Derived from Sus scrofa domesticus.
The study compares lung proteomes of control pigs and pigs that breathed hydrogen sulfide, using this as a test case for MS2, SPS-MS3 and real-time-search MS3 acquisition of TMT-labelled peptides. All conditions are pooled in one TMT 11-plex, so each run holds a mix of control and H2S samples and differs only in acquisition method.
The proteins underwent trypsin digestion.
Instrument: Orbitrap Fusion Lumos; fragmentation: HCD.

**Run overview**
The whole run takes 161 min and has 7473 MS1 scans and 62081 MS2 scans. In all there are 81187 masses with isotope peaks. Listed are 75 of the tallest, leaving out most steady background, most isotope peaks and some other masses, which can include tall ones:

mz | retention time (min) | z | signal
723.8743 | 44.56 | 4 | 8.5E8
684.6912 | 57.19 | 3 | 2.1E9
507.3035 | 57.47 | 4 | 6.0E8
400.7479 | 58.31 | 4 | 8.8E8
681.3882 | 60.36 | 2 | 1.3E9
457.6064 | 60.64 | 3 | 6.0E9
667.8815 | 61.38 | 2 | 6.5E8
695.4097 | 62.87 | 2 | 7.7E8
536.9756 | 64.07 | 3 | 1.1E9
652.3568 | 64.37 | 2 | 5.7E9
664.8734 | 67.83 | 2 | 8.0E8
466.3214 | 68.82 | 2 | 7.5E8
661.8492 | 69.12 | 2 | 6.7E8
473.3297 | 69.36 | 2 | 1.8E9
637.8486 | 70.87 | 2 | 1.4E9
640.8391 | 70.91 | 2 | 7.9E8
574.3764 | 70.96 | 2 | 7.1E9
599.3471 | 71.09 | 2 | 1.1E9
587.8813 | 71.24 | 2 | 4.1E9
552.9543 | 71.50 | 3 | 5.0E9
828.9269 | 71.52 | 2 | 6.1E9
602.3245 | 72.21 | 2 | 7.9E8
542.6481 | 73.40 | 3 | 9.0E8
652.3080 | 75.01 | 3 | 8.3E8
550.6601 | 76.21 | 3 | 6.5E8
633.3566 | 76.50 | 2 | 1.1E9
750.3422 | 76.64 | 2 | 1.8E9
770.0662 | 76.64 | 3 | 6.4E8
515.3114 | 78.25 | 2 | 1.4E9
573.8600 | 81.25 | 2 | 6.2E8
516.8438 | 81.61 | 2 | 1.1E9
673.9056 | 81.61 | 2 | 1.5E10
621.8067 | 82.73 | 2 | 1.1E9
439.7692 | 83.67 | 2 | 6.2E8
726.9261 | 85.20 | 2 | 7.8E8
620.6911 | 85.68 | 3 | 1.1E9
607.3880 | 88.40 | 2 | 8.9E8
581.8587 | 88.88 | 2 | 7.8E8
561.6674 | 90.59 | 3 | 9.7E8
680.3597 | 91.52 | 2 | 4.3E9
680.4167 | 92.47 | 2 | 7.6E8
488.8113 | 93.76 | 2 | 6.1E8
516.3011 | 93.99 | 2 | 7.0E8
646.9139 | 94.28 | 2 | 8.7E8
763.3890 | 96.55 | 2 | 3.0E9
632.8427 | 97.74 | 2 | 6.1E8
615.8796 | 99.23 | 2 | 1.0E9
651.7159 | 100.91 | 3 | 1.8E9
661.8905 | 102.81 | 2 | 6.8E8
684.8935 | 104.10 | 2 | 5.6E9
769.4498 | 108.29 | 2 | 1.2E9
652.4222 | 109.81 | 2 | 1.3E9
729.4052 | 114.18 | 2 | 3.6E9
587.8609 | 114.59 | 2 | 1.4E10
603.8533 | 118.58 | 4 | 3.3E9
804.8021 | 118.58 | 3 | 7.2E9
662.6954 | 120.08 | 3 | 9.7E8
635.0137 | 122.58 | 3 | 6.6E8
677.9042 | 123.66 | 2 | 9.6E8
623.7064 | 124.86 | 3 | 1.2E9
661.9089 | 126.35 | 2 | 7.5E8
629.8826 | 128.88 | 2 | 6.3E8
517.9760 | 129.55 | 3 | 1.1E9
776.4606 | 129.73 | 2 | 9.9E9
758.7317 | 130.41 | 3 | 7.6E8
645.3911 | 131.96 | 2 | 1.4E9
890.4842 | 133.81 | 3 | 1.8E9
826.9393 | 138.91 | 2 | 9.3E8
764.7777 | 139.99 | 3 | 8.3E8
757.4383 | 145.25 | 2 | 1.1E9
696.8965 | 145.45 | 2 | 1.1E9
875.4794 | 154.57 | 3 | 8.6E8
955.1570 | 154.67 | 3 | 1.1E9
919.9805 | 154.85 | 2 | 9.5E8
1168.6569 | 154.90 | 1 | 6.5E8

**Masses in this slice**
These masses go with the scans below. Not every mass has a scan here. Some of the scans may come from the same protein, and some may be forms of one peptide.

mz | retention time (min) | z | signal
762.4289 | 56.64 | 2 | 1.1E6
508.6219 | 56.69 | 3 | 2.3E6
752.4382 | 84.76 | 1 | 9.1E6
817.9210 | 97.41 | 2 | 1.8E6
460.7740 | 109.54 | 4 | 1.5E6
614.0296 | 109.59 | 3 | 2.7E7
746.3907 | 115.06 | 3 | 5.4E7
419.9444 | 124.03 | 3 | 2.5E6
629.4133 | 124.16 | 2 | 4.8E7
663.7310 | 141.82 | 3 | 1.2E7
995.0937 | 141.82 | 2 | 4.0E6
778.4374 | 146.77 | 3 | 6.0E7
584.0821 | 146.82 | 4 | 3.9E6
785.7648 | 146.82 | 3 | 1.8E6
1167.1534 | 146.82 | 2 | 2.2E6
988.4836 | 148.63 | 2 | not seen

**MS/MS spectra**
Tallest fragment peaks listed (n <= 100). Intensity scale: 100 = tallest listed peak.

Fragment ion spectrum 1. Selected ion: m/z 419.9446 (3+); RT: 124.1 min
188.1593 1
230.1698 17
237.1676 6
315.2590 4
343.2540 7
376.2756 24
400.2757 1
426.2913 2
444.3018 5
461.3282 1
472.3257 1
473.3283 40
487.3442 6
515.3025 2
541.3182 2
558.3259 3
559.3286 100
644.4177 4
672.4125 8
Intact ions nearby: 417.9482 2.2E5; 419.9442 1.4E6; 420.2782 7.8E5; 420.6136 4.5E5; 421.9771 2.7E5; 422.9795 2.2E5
Proposed sequence: (tmt)-LTDIIPK(tmt) (0.98)
Protein: Integrin beta-2 (ITGB2, P53714)
Interpreted peaks: tag ion = 230.1698, y2 2+ = 237.1676, a1 = 315.2590, b1 = 343.2540, y1 = 376.2756, b2-H2O = 426.2913, b2 = 444.3018, y2 = 473.3283, b3-H2O = 541.3182, b3 = 559.3286, a4 = 644.4177, b4 = 672.4125

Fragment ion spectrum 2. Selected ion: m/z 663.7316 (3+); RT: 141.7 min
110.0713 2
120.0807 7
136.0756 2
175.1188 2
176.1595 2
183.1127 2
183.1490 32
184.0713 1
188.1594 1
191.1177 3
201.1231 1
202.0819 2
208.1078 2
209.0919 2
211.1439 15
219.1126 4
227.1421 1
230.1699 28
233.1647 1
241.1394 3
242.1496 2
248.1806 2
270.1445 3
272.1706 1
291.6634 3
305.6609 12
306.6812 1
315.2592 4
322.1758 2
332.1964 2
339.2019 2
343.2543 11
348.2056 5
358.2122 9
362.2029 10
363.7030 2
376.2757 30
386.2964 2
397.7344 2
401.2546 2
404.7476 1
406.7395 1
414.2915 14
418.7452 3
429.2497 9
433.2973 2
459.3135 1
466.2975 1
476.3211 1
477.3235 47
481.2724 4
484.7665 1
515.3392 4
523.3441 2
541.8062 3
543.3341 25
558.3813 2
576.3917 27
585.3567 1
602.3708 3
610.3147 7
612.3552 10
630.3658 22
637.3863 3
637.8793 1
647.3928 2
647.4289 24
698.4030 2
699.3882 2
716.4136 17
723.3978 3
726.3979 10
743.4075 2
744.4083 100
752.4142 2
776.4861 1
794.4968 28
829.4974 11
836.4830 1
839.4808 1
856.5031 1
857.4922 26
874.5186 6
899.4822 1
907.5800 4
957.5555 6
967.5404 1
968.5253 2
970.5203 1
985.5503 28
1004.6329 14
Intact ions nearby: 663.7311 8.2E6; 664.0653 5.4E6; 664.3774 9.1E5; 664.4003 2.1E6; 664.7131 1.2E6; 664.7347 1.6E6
Proposed sequence: (tmt)-LAESNIQPIFAVTK(tmt) (0.99)
Protein: Integrin beta-2 (ITGB2, P53714)
Interpreted peaks: Imm-F = 120.0807, VT-H2O internal = 183.1127, PI-CO internal = 183.1490, SN-H2O internal = 184.0713, FA-CO internal = 191.1177, VT internal = 201.1231, SN internal = 202.0819, PI internal = 211.1439, FA internal = 219.1126, tag ion = 230.1699, IQ internal = 242.1496, a1 = 315.2592, IFA internal = 332.1964, IQP internal = 339.2019, b1 = 343.2543, PIF internal = 358.2122, y1 = 376.2757, a2 = 386.2964, b2 = 414.2915, PIFA internal = 429.2497, y2-H2O = 459.3135, y2 = 477.3235, a3 = 515.3392, b3 = 543.3341, y3-H2O = 558.3813, y3 = 576.3917, a4 = 602.3708, b4-H2O = 612.3552, b4 = 630.3658, y4 = 647.4289, a5 = 716.4136, b5-H2O = 726.3979, b5 = 744.4083, y5-H2O = 776.4861, y5 = 794.4968, a6 = 829.4974, b6-H2O = 839.4808, b6 = 857.4922, y6 = 907.5800, a7 = 957.5555, b7-H2O = 967.5404, b7-NH3 = 968.5253, b7 = 985.5503, y7 = 1004.6329

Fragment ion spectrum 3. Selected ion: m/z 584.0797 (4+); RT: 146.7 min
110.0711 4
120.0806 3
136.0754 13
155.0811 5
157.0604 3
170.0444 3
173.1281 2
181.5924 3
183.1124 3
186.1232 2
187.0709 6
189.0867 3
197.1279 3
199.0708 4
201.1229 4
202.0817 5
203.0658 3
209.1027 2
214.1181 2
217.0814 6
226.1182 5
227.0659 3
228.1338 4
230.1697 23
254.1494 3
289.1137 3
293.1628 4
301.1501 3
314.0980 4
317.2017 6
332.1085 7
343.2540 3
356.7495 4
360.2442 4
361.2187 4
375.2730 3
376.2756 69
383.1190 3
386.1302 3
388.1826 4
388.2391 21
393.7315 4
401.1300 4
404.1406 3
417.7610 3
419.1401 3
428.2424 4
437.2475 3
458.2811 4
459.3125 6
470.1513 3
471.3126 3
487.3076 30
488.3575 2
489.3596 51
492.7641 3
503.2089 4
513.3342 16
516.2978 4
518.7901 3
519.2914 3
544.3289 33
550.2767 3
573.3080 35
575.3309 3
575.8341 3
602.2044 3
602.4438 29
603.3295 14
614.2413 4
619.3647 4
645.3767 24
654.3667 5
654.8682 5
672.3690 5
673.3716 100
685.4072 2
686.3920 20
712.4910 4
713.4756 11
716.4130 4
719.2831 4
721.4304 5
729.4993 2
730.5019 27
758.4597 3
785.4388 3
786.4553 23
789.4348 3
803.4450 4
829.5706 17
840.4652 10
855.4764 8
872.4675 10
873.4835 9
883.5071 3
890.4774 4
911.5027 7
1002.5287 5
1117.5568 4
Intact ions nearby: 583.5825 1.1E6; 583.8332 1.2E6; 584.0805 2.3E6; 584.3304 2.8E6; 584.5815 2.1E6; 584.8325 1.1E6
Proposed sequence: (tmt)-SAVGELSEDSSNVVQLIK(tmt) (0.99)
Protein: a variant or close relative of Integrin beta-2 (ITGB2, P53714)
Interpreted peaks: LS-CO internal = 173.1281, LS-H2O internal = 183.1124, NV-CO internal = 186.1232, GE internal = 187.0709, SE-CO internal = 189.0867, SE-H2O internal = 199.0708, LS internal = 201.1229, SN internal = 202.0817, DS internal = 203.0658, NV internal = 214.1181, SE internal = 217.0814, VQ internal = 228.1338, tag ion = 230.1697, SSN internal = 289.1137, SNV internal = 301.1501, SED-H2O internal = 314.0980, b1 = 317.2017, SED internal = 332.1085, a2 = 360.2442, y1 = 376.2756, SSNV internal = 388.1826, b2 = 388.2391, DSSN internal = 404.1406, SEDS internal = 419.1401, a3 = 459.3125, b3 = 487.3076, y2 = 489.3596, y7-NH3 2+ = 513.3342, b4 = 544.3289, y3 = 602.4438, a5 = 645.3767, b5 = 673.3716, y4-H2O = 712.4910, y4-NH3 = 713.4756, y4 = 730.5019, a6 = 758.4597, b6 = 786.4553, y5 = 829.5706, b7-H2O = 855.4764, b7 = 873.4835, b8 = 1002.5287, b9 = 1117.5568

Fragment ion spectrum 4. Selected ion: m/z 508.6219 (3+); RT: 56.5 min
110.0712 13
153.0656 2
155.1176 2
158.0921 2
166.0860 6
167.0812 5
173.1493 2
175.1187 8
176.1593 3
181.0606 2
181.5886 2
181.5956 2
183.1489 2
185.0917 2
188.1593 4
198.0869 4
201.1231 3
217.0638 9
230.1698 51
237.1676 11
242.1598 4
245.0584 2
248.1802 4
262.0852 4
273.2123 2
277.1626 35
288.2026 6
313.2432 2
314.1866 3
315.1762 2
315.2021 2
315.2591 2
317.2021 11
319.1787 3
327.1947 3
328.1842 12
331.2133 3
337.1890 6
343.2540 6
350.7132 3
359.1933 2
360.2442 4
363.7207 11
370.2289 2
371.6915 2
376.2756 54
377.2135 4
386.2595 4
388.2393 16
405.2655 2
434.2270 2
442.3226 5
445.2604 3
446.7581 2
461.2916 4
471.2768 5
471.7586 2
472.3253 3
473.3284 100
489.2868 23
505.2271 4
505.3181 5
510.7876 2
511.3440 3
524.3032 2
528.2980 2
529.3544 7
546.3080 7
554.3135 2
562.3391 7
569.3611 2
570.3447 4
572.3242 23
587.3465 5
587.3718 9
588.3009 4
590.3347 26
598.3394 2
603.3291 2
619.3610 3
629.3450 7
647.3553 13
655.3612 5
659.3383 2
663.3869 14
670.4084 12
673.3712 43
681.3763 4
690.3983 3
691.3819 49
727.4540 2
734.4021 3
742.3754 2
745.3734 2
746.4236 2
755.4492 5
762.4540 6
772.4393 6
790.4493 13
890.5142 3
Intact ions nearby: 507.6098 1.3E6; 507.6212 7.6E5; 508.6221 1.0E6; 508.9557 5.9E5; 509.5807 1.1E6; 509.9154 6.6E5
Proposed sequence: (tmt)-SATTTVM(ox)NPK(tmt) (0.99)
Protein: Integrin beta-2 (ITGB2, P53714)
Interpreted peaks: TV internal = 201.1231, tag ion = 230.1698, y2 2+ = 237.1676, M(ox)N internal = 262.0852, b1 = 317.2021, y4-NH3 2+ = 359.1933, a2 = 360.2442, b2-H2O = 370.2289, y1 = 376.2756, b2 = 388.2393, a3 = 461.2916, b3-H2O = 471.2768, y2 = 473.3284, b3 = 489.2868, a4 = 562.3391, y3-H2O = 569.3611, y3-NH3 = 570.3447, b4-H2O = 572.3242, y3 = 587.3718, b4 = 590.3347, a5 = 663.3869, y4-CH4SO = 670.4084, b5-H2O = 673.3712, b5 = 691.3819, y4 = 734.4021, a6 = 762.4540, b6-H2O = 772.4393, b6 = 790.4493
Apparently also in the isolation window: (tmt)-LVSPEHQC(cam)QHPLTTR, 4+, precursor 508.77. Ions: y1 = 175.1187, y3 = 377.2135, b2 = 442.3226, b3 = 529.3544, y5 = 587.3465, b5 = 755.4492

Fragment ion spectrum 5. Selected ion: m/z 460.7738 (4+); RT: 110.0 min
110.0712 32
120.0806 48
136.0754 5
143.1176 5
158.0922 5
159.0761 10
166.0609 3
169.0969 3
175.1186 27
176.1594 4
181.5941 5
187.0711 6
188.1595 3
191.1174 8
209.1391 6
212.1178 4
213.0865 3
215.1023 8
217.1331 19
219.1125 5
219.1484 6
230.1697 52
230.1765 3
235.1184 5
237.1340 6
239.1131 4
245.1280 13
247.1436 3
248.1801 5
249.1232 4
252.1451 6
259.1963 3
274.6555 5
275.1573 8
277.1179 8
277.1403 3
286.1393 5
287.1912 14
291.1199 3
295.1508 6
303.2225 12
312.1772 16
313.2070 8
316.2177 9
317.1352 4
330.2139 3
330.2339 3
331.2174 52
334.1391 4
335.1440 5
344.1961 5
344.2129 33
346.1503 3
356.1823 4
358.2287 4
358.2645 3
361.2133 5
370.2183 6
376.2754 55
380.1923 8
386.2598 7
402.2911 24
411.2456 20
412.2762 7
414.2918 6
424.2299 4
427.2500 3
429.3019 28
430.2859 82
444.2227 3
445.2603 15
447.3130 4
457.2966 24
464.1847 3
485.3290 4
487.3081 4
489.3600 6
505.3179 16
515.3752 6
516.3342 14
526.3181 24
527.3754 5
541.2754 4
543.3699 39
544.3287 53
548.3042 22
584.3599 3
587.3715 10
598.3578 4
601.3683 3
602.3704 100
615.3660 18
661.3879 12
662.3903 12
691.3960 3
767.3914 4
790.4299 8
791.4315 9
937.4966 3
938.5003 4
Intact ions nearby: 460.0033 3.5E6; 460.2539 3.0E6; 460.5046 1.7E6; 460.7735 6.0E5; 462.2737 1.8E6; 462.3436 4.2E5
Proposed sequence: (tmt)-TVLPFVNTHPEK(tmt) (0.99)
Protein: Integrin beta-2 (ITGB2, P53714)
Interpreted peaks: Imm-H = 110.0712, Imm-F = 120.0806, PF-CO internal = 217.1331, FV-CO internal = 219.1484, tag ion = 230.1697, HP internal = 235.1184, TH internal = 239.1131, PF internal = 245.1280, FV internal = 247.1436, a1 = 303.2225, b1 = 331.2174, PFV internal = 344.1961, y1-H2O = 358.2645, y4-H2O 2+ = 361.2133, y4 2+ = 370.2183, y1 = 376.2754, a2 = 402.2911, b2-H2O = 412.2762, b2 = 430.2859, y2-H2O = 487.3081, y2 = 505.3179, a3 = 515.3752, b3 = 543.3699, y3-H2O = 584.3599, y3 = 602.3704, y6-NH3 = 937.4966
Apparently also in the isolation window: (tmt)-GGLSAVDAFEIHVHR, 4+, precursor 460.00. Ions: y1 = 175.1186, y2 = 312.1772, b2 = 344.2129, y3 = 411.2456, b3 = 457.2966, b4 = 544.3287, y4 = 548.3042, b5 = 615.3660, y5 = 661.3879, y6 = 790.4299

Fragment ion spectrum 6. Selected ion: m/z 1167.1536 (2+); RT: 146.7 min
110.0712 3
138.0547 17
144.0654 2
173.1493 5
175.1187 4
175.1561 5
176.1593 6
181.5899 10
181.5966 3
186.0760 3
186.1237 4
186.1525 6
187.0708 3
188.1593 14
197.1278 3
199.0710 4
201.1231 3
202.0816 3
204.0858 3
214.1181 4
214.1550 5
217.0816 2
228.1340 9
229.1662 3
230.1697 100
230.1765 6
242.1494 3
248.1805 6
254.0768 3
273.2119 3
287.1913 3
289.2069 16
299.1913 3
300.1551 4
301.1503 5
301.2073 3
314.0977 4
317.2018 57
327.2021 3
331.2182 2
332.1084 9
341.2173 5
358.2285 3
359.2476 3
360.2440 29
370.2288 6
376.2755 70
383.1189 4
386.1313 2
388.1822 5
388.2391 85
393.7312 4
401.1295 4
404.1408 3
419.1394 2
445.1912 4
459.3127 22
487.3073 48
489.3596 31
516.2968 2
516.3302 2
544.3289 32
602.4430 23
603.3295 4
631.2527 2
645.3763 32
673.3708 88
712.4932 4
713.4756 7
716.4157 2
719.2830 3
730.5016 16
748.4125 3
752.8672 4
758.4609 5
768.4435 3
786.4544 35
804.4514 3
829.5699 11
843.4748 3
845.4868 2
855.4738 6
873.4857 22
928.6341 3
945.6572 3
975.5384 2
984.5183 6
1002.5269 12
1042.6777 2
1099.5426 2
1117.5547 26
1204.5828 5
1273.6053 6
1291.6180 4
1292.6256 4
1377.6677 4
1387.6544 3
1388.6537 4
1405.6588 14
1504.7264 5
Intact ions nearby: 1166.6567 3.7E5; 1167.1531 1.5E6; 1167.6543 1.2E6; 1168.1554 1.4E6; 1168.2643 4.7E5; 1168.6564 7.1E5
The same neutral mass as scan 3, in a different charge state and at about the same time. Shared peaks include scan 3's b7, b8, b9, y1, y2, y3, y4 and y5.
Proposed sequence: (tmt)-SAVGELSEDSSNVVQLIK(tmt) (0.99)
Protein: a variant or close relative of Integrin beta-2 (ITGB2, P53714)
Interpreted peaks: NV-CO internal = 186.1237, GE internal = 187.0708, SE-H2O internal = 199.0710, LS internal = 201.1231, SN internal = 202.0816, NV internal = 214.1181, QL-CO internal = 214.1550, SE internal = 217.0816, VQ internal = 228.1340, tag ion = 230.1697, QL internal = 242.1494, a1 = 289.2069, GEL internal = 300.1551, SNV internal = 301.1503, SED-H2O internal = 314.0977, b1 = 317.2018, VVQ internal = 327.2021, SED internal = 332.1084, VQL internal = 341.2173, y1-NH3 = 359.2476, a2 = 360.2440, b2-H2O = 370.2288, y1 = 376.2755, SSNV internal = 388.1822, b2 = 388.2391, DSSN internal = 404.1408, SEDS internal = 419.1394, LSED internal = 445.1912, a3 = 459.3127, b3 = 487.3073, y2 = 489.3596, a4 = 516.3302, b4 = 544.3289, y3 = 602.4430, a5 = 645.3763, b5 = 673.3708, y4-H2O = 712.4932, y4-NH3 = 713.4756, y4 = 730.5016, a6 = 758.4609, b6-H2O = 768.4435, b6 = 786.4544, y5 = 829.5699, a7 = 845.4868, b7-H2O = 855.4738, b7 = 873.4857, y6 = 928.6341, b8-H2O = 984.5183, b8 = 1002.5269, y7 = 1042.6777, b9-H2O = 1099.5426, b9 = 1117.5547, b10 = 1204.5828, b11-H2O = 1273.6053, b11 = 1291.6180, b11 isotope = 1292.6256, a12 = 1377.6677, b12-H2O = 1387.6544, b12-H2O isotope = 1388.6537, b12 = 1405.6588, b13 = 1504.7264

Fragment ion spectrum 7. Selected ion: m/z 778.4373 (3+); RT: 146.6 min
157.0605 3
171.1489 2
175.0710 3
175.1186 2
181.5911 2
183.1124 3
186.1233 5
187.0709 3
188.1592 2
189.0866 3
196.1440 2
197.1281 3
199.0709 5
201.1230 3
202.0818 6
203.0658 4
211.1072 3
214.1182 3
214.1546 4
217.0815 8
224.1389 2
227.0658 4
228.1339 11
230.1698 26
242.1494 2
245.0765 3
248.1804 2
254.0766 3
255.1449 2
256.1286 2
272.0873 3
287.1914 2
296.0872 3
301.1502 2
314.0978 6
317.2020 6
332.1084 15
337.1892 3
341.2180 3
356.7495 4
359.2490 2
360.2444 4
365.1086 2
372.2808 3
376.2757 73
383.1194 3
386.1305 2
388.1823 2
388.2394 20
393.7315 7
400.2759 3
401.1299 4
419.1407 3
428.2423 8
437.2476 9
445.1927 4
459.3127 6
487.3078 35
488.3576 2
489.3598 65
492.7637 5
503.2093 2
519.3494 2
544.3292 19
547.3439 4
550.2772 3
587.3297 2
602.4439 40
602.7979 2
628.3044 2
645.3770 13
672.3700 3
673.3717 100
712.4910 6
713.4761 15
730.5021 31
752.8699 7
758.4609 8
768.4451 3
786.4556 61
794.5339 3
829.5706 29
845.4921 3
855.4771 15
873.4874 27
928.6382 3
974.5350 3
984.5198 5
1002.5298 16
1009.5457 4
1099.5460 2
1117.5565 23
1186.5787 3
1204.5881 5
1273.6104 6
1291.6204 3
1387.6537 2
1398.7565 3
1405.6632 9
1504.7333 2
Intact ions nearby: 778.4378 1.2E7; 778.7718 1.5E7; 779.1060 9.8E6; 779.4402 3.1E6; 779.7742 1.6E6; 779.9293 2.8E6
The same neutral mass as scan 3, at another charge and at about the same time. The peaks in common include scan 3's b7, b8, b9, y1, y2, y3, y4 and y5.
Proposed sequence: (tmt)-SAVGELSEDSSNVVQLIK(tmt) (0.99)
Protein: a variant or close relative of Integrin beta-2 (ITGB2, P53714)
Interpreted peaks: SS-H2O internal = 157.0605, SS internal = 175.0710, LS-H2O internal = 183.1124, NV-CO internal = 186.1233, GE internal = 187.0709, SE-CO internal = 189.0866, SE-H2O internal = 199.0709, LS internal = 201.1230, SN internal = 202.0818, DS internal = 203.0658, NV internal = 214.1182, QL-CO internal = 214.1546, SE internal = 217.0815, ED-H2O internal = 227.0658, VQ internal = 228.1339, tag ion = 230.1698, QL internal = 242.1494, ED internal = 245.0765, SNV internal = 301.1502, SED-H2O internal = 314.0978, b1 = 317.2020, SED internal = 332.1084, VQL internal = 341.2180, y1-NH3 = 359.2490, a2 = 360.2444, y1 = 376.2757, SSNV internal = 388.1823, b2 = 388.2394, SEDS internal = 419.1407, LSED internal = 445.1927, a3 = 459.3127, b3 = 487.3078, y2 = 489.3598, b4 = 544.3292, y3 = 602.4439, a5 = 645.3770, b5 = 673.3717, y4-H2O = 712.4910, y4-NH3 = 713.4761, y4 = 730.5021, a6 = 758.4609, b6-H2O = 768.4451, b6 = 786.4556, y5 = 829.5706, a7 = 845.4921, b7-H2O = 855.4771, b7 = 873.4874, y6 = 928.6382, a8 = 974.5350, b8-H2O = 984.5198, b8 = 1002.5298, b9-H2O = 1099.5460, b9 = 1117.5565, b10-H2O = 1186.5787, b10 = 1204.5881, b11-H2O = 1273.6104, b11 = 1291.6204, b12-H2O = 1387.6537, b12 = 1405.6632, b13 = 1504.7333

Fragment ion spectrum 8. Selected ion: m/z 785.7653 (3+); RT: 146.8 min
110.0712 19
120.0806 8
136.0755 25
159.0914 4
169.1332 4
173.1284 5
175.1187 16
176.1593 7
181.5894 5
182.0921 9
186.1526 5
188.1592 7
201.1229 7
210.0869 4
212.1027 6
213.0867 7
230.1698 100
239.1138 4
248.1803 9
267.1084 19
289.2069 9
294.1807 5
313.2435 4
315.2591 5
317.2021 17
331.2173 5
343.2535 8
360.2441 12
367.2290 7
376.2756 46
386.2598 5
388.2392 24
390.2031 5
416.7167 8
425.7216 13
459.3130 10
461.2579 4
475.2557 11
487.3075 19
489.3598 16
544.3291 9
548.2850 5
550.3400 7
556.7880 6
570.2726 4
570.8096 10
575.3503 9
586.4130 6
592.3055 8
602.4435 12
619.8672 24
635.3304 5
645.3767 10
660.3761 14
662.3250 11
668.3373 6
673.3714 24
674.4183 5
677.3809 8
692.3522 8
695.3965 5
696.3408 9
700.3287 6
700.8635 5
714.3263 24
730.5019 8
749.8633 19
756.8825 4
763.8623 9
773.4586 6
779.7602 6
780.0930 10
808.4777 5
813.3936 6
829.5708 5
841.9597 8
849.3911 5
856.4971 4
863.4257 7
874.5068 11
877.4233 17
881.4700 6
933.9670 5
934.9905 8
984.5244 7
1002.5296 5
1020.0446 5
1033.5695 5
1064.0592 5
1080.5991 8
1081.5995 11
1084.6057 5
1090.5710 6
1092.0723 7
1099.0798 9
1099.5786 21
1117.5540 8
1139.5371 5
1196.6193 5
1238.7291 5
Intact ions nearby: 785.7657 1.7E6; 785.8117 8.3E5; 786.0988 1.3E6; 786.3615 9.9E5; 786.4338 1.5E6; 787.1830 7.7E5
Proposed sequence: none found

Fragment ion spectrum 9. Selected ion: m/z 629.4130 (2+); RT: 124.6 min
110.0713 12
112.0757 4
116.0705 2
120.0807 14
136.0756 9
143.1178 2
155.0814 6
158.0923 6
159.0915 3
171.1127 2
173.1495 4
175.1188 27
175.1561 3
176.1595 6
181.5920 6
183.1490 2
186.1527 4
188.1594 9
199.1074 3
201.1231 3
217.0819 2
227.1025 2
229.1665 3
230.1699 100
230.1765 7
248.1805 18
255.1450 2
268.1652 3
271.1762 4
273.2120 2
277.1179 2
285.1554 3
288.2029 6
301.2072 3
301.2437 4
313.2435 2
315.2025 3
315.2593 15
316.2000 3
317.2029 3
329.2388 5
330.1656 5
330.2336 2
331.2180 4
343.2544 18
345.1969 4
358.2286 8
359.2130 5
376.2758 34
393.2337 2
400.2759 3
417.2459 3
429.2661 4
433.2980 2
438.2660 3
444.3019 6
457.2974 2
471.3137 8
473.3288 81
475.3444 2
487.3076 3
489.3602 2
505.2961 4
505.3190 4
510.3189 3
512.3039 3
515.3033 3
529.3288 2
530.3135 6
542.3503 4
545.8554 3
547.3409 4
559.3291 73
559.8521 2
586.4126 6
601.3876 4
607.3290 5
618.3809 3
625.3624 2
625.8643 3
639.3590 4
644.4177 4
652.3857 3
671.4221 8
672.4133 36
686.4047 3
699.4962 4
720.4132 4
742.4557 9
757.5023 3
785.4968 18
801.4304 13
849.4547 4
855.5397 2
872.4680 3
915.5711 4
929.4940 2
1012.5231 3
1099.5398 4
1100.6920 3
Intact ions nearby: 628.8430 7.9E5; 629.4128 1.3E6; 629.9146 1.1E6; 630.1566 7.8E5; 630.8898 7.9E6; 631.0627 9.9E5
Same neutral mass as scan 1, at another charge. Shared peaks include that scan's b1, b2, b3, b4, y1 and y2.
Proposed sequence: (tmt)-LTDIIPK(tmt) (0.99)
Protein: Integrin beta-2 (ITGB2, P53714)
Interpreted peaks: tag ion = 230.1699, a1 = 315.2593, TDI internal = 330.1656, b1 = 343.2544, y1 = 376.2758, b2 = 444.3019, y2 = 473.3288, b3 = 559.3291, y3 = 586.4126, a4 = 644.4177, b4 = 672.4133, y4 = 699.4962, a5 = 757.5023, b5 = 785.4968, y6 = 915.5711

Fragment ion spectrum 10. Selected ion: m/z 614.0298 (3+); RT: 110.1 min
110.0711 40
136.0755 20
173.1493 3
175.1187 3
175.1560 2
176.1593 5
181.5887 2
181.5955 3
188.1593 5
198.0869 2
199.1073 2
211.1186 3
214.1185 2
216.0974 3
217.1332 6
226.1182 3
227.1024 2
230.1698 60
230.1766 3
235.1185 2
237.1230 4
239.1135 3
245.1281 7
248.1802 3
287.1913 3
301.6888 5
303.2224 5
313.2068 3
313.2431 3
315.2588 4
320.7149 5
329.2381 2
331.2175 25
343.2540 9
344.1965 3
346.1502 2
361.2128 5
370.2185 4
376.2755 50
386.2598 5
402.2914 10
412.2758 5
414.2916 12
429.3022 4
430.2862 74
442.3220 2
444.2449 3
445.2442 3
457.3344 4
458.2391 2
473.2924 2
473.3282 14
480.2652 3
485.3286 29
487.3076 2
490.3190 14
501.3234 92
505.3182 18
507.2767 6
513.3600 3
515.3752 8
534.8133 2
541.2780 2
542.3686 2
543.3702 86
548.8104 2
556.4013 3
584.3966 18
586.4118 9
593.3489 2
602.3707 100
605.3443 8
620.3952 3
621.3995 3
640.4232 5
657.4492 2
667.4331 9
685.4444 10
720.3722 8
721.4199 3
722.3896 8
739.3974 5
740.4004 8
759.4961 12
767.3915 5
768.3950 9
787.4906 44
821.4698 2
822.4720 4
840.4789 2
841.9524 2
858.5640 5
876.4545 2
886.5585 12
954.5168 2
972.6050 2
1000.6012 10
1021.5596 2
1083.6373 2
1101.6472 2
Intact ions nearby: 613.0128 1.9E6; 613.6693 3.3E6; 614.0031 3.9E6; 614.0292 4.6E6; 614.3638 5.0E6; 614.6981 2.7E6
The same neutral mass as scan 5, at another charge and at about the same time. The peaks in common include that scan's b1, b2, b3, y1, y2, y3 and y4 2+.
Proposed sequence: (tmt)-TVLPFVNTHPEK(tmt) (0.99)
Protein: Integrin beta-2 (ITGB2, P53714)
Interpreted peaks: Imm-H = 110.0711, NT-H2O internal = 198.0869, PE-CO internal = 199.1073, TH-CO internal = 211.1186, VN internal = 214.1185, NT internal = 216.0974, PF-CO internal = 217.1332, PE internal = 227.1024, tag ion = 230.1698, HP internal = 235.1185, TH internal = 239.1135, PF internal = 245.1281, y3 2+ = 301.6888, a1 = 303.2224, b1 = 331.2175, PFV internal = 344.1965, y4-H2O 2+ = 361.2128, y4 2+ = 370.2185, y1 = 376.2755, a2 = 402.2914, b2-H2O = 412.2758, b2 = 430.2862, PFVN internal = 458.2391, y2-H2O = 487.3076, y2 = 505.3182, a3 = 515.3752, b3 = 543.3702, y3 = 602.3707, b4 = 640.4232, y4-H2O = 721.4199, a5 = 759.4961, b5 = 787.4906, y5-H2O = 822.4720, y5 = 840.4789, a6 = 858.5640, b6 = 886.5585, y6 = 954.5168, a7 = 972.6050, b7 = 1000.6012, b8-H2O = 1083.6373, b8 = 1101.6472

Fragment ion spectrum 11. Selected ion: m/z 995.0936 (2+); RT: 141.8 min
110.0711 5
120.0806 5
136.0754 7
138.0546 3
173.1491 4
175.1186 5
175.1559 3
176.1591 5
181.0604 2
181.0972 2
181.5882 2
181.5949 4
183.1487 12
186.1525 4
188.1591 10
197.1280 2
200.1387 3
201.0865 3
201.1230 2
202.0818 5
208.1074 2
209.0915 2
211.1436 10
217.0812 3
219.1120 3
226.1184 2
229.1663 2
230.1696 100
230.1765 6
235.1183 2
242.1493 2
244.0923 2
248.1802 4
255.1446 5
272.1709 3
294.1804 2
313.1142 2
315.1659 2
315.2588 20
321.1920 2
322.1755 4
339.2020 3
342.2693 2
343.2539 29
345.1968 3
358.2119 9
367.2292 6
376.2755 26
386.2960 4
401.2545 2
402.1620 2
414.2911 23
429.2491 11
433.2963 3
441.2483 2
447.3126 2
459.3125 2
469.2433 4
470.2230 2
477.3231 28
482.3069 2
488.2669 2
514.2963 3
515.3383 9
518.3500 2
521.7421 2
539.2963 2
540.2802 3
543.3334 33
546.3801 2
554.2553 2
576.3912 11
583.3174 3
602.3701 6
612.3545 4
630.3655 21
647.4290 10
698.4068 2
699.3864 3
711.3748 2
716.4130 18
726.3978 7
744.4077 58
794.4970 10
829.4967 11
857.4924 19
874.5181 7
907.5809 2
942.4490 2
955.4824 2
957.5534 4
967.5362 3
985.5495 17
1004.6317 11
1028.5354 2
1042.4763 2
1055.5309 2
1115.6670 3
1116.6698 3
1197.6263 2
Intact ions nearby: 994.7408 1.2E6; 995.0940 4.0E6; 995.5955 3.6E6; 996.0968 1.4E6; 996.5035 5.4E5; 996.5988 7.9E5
The same neutral mass as scan 2, in a different charge state and at about the same time. The peaks in common include that scan's b7, y1, y2, y3, y4, y5, y6 and y7.
Proposed sequence: (tmt)-LAESNIQPIFAVTK(tmt) (0.99)
Protein: Integrin beta-2 (ITGB2, P53714)
Interpreted peaks: Imm-F = 120.0806, PI-CO internal = 183.1487, AE internal = 201.0865, VT internal = 201.1230, SN internal = 202.0818, PI internal = 211.1436, ES internal = 217.0812, FA internal = 219.1120, QP internal = 226.1184, tag ion = 230.1696, IQ internal = 242.1493, SNI internal = 315.1659, a1 = 315.2588, IQP internal = 339.2020, b1 = 343.2539, PIF internal = 358.2119, y1 = 376.2755, a2 = 386.2960, AESN internal = 402.1620, b2 = 414.2911, PIFA internal = 429.2491, y2-H2O = 459.3125, y2 = 477.3231, a3 = 515.3383, b3 = 543.3334, y3 = 576.3912, a4 = 602.3701, b4-H2O = 612.3545, b4 = 630.3655, y4 = 647.4290, a5 = 716.4130, b5-H2O = 726.3978, b5 = 744.4077, y5 = 794.4970, a6 = 829.4967, b6 = 857.4924, y6 = 907.5809, a7 = 957.5534, b7-H2O = 967.5362, b7 = 985.5495, y7 = 1004.6317, y8-NH3 = 1115.6670, y8-NH3 isotope = 1116.6698

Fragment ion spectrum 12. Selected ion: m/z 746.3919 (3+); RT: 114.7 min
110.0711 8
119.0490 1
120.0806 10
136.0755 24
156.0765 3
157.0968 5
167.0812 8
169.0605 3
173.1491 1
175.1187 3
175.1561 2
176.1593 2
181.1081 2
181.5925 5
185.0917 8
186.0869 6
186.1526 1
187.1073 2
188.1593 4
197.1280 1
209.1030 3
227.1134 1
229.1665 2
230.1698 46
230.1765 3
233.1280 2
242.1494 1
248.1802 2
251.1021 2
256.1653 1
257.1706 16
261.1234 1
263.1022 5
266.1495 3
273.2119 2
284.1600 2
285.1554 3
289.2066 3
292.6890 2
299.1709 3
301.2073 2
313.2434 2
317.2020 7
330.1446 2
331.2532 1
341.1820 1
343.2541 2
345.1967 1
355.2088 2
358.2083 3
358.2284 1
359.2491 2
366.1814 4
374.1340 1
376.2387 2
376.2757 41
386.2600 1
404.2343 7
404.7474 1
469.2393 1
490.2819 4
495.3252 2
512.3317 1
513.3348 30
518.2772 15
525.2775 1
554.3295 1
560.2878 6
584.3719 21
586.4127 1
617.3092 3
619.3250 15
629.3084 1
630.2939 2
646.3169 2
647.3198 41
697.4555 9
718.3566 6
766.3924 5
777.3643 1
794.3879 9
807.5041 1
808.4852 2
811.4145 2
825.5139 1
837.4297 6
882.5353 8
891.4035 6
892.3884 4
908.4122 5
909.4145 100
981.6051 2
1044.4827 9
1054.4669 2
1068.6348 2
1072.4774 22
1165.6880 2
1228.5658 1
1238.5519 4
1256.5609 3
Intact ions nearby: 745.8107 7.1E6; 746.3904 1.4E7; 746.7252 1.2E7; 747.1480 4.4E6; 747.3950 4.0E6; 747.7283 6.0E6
Proposed sequence: (tmt)-SSNEFDYPSVGQLAHK(tmt) (0.99)
Protein: Integrin beta-2 (ITGB2, P53714)
Interpreted peaks: Imm-H = 110.0711, Imm-F = 120.0806, Imm-Y = 136.0755, VG internal = 157.0968, PS-H2O internal = 167.0812, AH-CO internal = 181.1081, PS internal = 185.0917, GQ internal = 186.0869, SV internal = 187.1073, AH internal = 209.1030, tag ion = 230.1698, YP-CO internal = 233.1280, QL internal = 242.1494, y2 2+ = 257.1706, YP internal = 261.1234, FD internal = 263.1022, PSV-H2O internal = 266.1495, PSV internal = 284.1600, VGQ internal = 285.1554, a1 = 289.2066, y3 2+ = 292.6890, GQL internal = 299.1709, b1 = 317.2020, PSVG internal = 341.1820, y1-NH3 = 359.2491, a2 = 376.2387, y1 = 376.2757, b2 = 404.2343, y5-NH3 2+ = 404.7474, PSVGQ internal = 469.2393, a3 = 490.2819, y2-H2O = 495.3252, y2 = 513.3348, b3 = 518.2772, y3 = 584.3719, a4 = 619.3250, b4-H2O = 629.3084, b4-NH3 = 630.2939, b4 = 647.3198, y4 = 697.4555, a5 = 766.3924, b5-NH3 = 777.3643, b5 = 794.3879, y5-NH3 = 808.4852, y5 = 825.5139, y6 = 882.5353, b6-H2O = 891.4035, b6-NH3 = 892.3884, b6 = 909.4145, y7 = 981.6051, a7 = 1044.4827, b7-H2O = 1054.4669, y8 = 1068.6348, b7 = 1072.4774, y9 = 1165.6880, a9 = 1228.5658, b9-H2O = 1238.5519, b9 = 1256.5609

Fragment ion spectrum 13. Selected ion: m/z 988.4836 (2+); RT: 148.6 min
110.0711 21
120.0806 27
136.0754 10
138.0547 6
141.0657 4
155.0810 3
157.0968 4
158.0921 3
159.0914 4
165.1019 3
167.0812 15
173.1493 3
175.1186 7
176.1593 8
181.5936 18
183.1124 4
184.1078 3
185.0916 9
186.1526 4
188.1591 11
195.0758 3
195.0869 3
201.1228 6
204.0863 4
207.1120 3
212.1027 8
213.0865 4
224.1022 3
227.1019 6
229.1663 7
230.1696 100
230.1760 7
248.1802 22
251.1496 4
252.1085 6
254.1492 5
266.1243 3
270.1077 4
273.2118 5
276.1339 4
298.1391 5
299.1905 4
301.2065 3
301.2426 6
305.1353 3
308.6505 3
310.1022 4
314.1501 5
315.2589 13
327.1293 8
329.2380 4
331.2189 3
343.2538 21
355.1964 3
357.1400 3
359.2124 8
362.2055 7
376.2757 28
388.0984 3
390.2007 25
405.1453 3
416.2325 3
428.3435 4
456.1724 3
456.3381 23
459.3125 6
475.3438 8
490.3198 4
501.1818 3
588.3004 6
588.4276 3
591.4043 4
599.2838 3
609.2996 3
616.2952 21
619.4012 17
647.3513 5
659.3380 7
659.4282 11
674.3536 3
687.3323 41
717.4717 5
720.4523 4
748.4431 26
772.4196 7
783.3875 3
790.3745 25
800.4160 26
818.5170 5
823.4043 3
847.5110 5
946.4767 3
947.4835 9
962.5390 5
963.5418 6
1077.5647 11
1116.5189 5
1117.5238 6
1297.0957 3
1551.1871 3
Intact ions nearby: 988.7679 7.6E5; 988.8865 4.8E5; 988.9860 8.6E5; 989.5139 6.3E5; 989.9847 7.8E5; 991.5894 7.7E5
Proposed sequence: unassigned

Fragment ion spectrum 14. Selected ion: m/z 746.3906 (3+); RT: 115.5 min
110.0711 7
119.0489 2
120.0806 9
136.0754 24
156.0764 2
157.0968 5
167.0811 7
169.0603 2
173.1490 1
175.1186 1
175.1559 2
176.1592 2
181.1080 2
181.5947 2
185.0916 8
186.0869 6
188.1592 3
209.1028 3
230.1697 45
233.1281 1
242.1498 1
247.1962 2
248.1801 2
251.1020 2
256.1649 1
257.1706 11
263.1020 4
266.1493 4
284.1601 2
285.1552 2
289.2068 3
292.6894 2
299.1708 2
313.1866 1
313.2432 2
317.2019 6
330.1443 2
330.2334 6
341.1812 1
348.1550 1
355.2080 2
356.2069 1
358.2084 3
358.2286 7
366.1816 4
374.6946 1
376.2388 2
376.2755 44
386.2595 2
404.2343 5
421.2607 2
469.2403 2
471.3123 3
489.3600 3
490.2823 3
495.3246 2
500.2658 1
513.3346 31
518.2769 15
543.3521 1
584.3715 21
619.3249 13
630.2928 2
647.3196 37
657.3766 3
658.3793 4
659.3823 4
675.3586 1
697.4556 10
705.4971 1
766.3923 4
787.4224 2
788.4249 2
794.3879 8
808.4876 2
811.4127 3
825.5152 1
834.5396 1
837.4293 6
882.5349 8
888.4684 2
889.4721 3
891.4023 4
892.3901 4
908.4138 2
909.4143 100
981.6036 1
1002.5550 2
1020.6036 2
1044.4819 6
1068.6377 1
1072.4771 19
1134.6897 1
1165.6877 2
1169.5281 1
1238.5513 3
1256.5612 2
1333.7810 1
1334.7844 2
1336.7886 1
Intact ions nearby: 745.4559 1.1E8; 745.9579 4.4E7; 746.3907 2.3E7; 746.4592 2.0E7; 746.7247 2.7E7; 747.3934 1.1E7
The same precursor as scan 12. The peaks in common include that scan's y3, y3 2+, y4, y5, y6, y7, y8 and y9.
Proposed sequence: (tmt)-SSNEFDYPSVGQLAHK(tmt) (0.99)
Protein: Integrin beta-2 (ITGB2, P53714)
Interpreted peaks: Imm-H = 110.0711, Imm-F = 120.0806, Imm-Y = 136.0754, VG internal = 157.0968, PS-H2O internal = 167.0811, AH-CO internal = 181.1080, PS internal = 185.0916, GQ internal = 186.0869, AH internal = 209.1028, tag ion = 230.1697, QL internal = 242.1498, y2 2+ = 257.1706, FD internal = 263.1020, PSV-H2O internal = 266.1493, PSV internal = 284.1601, VGQ internal = 285.1552, a1 = 289.2068, y3 2+ = 292.6894, GQL internal = 299.1708, QLA internal = 313.1866, b1 = 317.2019, YPS-H2O internal = 330.1443, PSVG internal = 341.1812, YPS internal = 348.1550, a2 = 376.2388, y1 = 376.2755, b2 = 404.2343, PSVGQ internal = 469.2403, a3 = 490.2823, y2-H2O = 495.3246, b3-H2O = 500.2658, y2 = 513.3346, b3 = 518.2769, y3 = 584.3715, a4 = 619.3249, b4-NH3 = 630.2928, b4 = 647.3196, y4 = 697.4556, a5 = 766.3923, b5 = 794.3879, y5-NH3 = 808.4876, y5 = 825.5152, y6 = 882.5349, b6-H2O = 891.4023, b6-NH3 = 892.3901, b6 = 909.4143, y7 = 981.6036, a7 = 1044.4819, y8 = 1068.6377, b7 = 1072.4771, y9 = 1165.6877, b8 = 1169.5281, b9-H2O = 1238.5513, b9 = 1256.5612

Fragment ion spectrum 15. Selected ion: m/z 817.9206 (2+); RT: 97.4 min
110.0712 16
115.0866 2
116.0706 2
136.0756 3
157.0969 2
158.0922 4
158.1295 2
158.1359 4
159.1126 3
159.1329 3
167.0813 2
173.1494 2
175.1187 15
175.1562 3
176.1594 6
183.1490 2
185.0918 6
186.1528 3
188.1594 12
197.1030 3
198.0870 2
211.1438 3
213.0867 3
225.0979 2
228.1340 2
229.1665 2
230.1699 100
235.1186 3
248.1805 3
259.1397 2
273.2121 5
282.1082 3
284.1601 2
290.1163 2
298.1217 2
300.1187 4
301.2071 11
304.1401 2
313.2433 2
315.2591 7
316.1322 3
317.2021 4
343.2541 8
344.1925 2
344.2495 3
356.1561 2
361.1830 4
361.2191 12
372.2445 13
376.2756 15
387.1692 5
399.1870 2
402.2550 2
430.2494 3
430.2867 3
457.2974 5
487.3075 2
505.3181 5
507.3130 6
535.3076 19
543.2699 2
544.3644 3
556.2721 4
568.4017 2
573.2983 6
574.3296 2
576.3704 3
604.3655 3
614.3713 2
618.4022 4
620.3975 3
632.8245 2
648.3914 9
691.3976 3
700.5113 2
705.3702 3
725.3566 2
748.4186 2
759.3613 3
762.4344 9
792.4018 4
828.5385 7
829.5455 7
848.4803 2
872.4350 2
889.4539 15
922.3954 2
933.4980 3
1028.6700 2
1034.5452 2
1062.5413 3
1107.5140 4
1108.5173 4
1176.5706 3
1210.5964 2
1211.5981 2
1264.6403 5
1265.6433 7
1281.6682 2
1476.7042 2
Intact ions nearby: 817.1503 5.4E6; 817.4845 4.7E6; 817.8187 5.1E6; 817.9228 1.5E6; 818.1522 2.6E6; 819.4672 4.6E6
Proposed sequence: (tmt)-LNFSGQGEPDSVR (0.99)
Protein: Integrin beta-2 (ITGB2, P53714)
Interpreted peaks: y1-NH3 = 158.0922, y1 = 175.1187, tag ion = 230.1699, a1 = 315.2591, b1 = 343.2541, y3-NH3 = 344.1925, y3 = 361.2191, b2 = 457.2974, y5-NH3 = 556.2721, y5 = 573.2983, a3 = 576.3704, b3 = 604.3655, b4 = 691.3976, b5 = 748.4186, y7 = 759.3613, b7 = 933.4980, a8 = 1034.5452, b8 = 1062.5413
Apparently also in the isolation window: (tmt)-AAYLNM(ox)SEDPSHPSMALNTR, 3+, precursor 817.39. Ions: b2 = 372.2445, b3 = 535.3076, y5 = 574.3296, b4 = 648.3914, y6 = 705.3702, b5 = 762.4344, y7 = 792.4018, y8 = 889.4539, y11 = 1210.5964

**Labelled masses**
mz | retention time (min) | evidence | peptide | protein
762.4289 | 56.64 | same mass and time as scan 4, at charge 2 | (tmt)-SATTTVM(ox)NPK(tmt) | ITGB2
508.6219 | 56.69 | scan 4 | (tmt)-SATTTVM(ox)NPK(tmt) | ITGB2
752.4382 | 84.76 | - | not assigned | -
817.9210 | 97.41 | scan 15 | (tmt)-LNFSGQGEPDSVR | ITGB2
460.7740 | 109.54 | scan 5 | (tmt)-TVLPFVNTHPEK(tmt) | ITGB2
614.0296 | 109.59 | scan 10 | (tmt)-TVLPFVNTHPEK(tmt) | ITGB2
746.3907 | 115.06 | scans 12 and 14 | (tmt)-SSNEFDYPSVGQLAHK(tmt) | ITGB2
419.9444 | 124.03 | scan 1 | (tmt)-LTDIIPK(tmt) | ITGB2
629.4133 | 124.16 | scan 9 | (tmt)-LTDIIPK(tmt) | ITGB2
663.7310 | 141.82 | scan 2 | (tmt)-LAESNIQPIFAVTK(tmt) | ITGB2
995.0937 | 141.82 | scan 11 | (tmt)-LAESNIQPIFAVTK(tmt) | ITGB2
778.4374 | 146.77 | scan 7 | (tmt)-SAVGELSEDSSNVVQLIK(tmt) | a variant or close relative of ITGB2
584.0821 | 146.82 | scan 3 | (tmt)-SAVGELSEDSSNVVQLIK(tmt) | a variant or close relative of ITGB2
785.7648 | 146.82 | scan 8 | not assigned | -
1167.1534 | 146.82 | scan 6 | (tmt)-SAVGELSEDSSNVVQLIK(tmt) | a variant or close relative of ITGB2
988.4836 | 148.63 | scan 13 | not assigned | -

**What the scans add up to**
- Scans 1, 2, 3, 4, 5, 6, 7, 9, 10, 11, 12, 14 and 15: 7 peptides of Integrin beta-2 (ITGB2, P53714) or of its close relatives.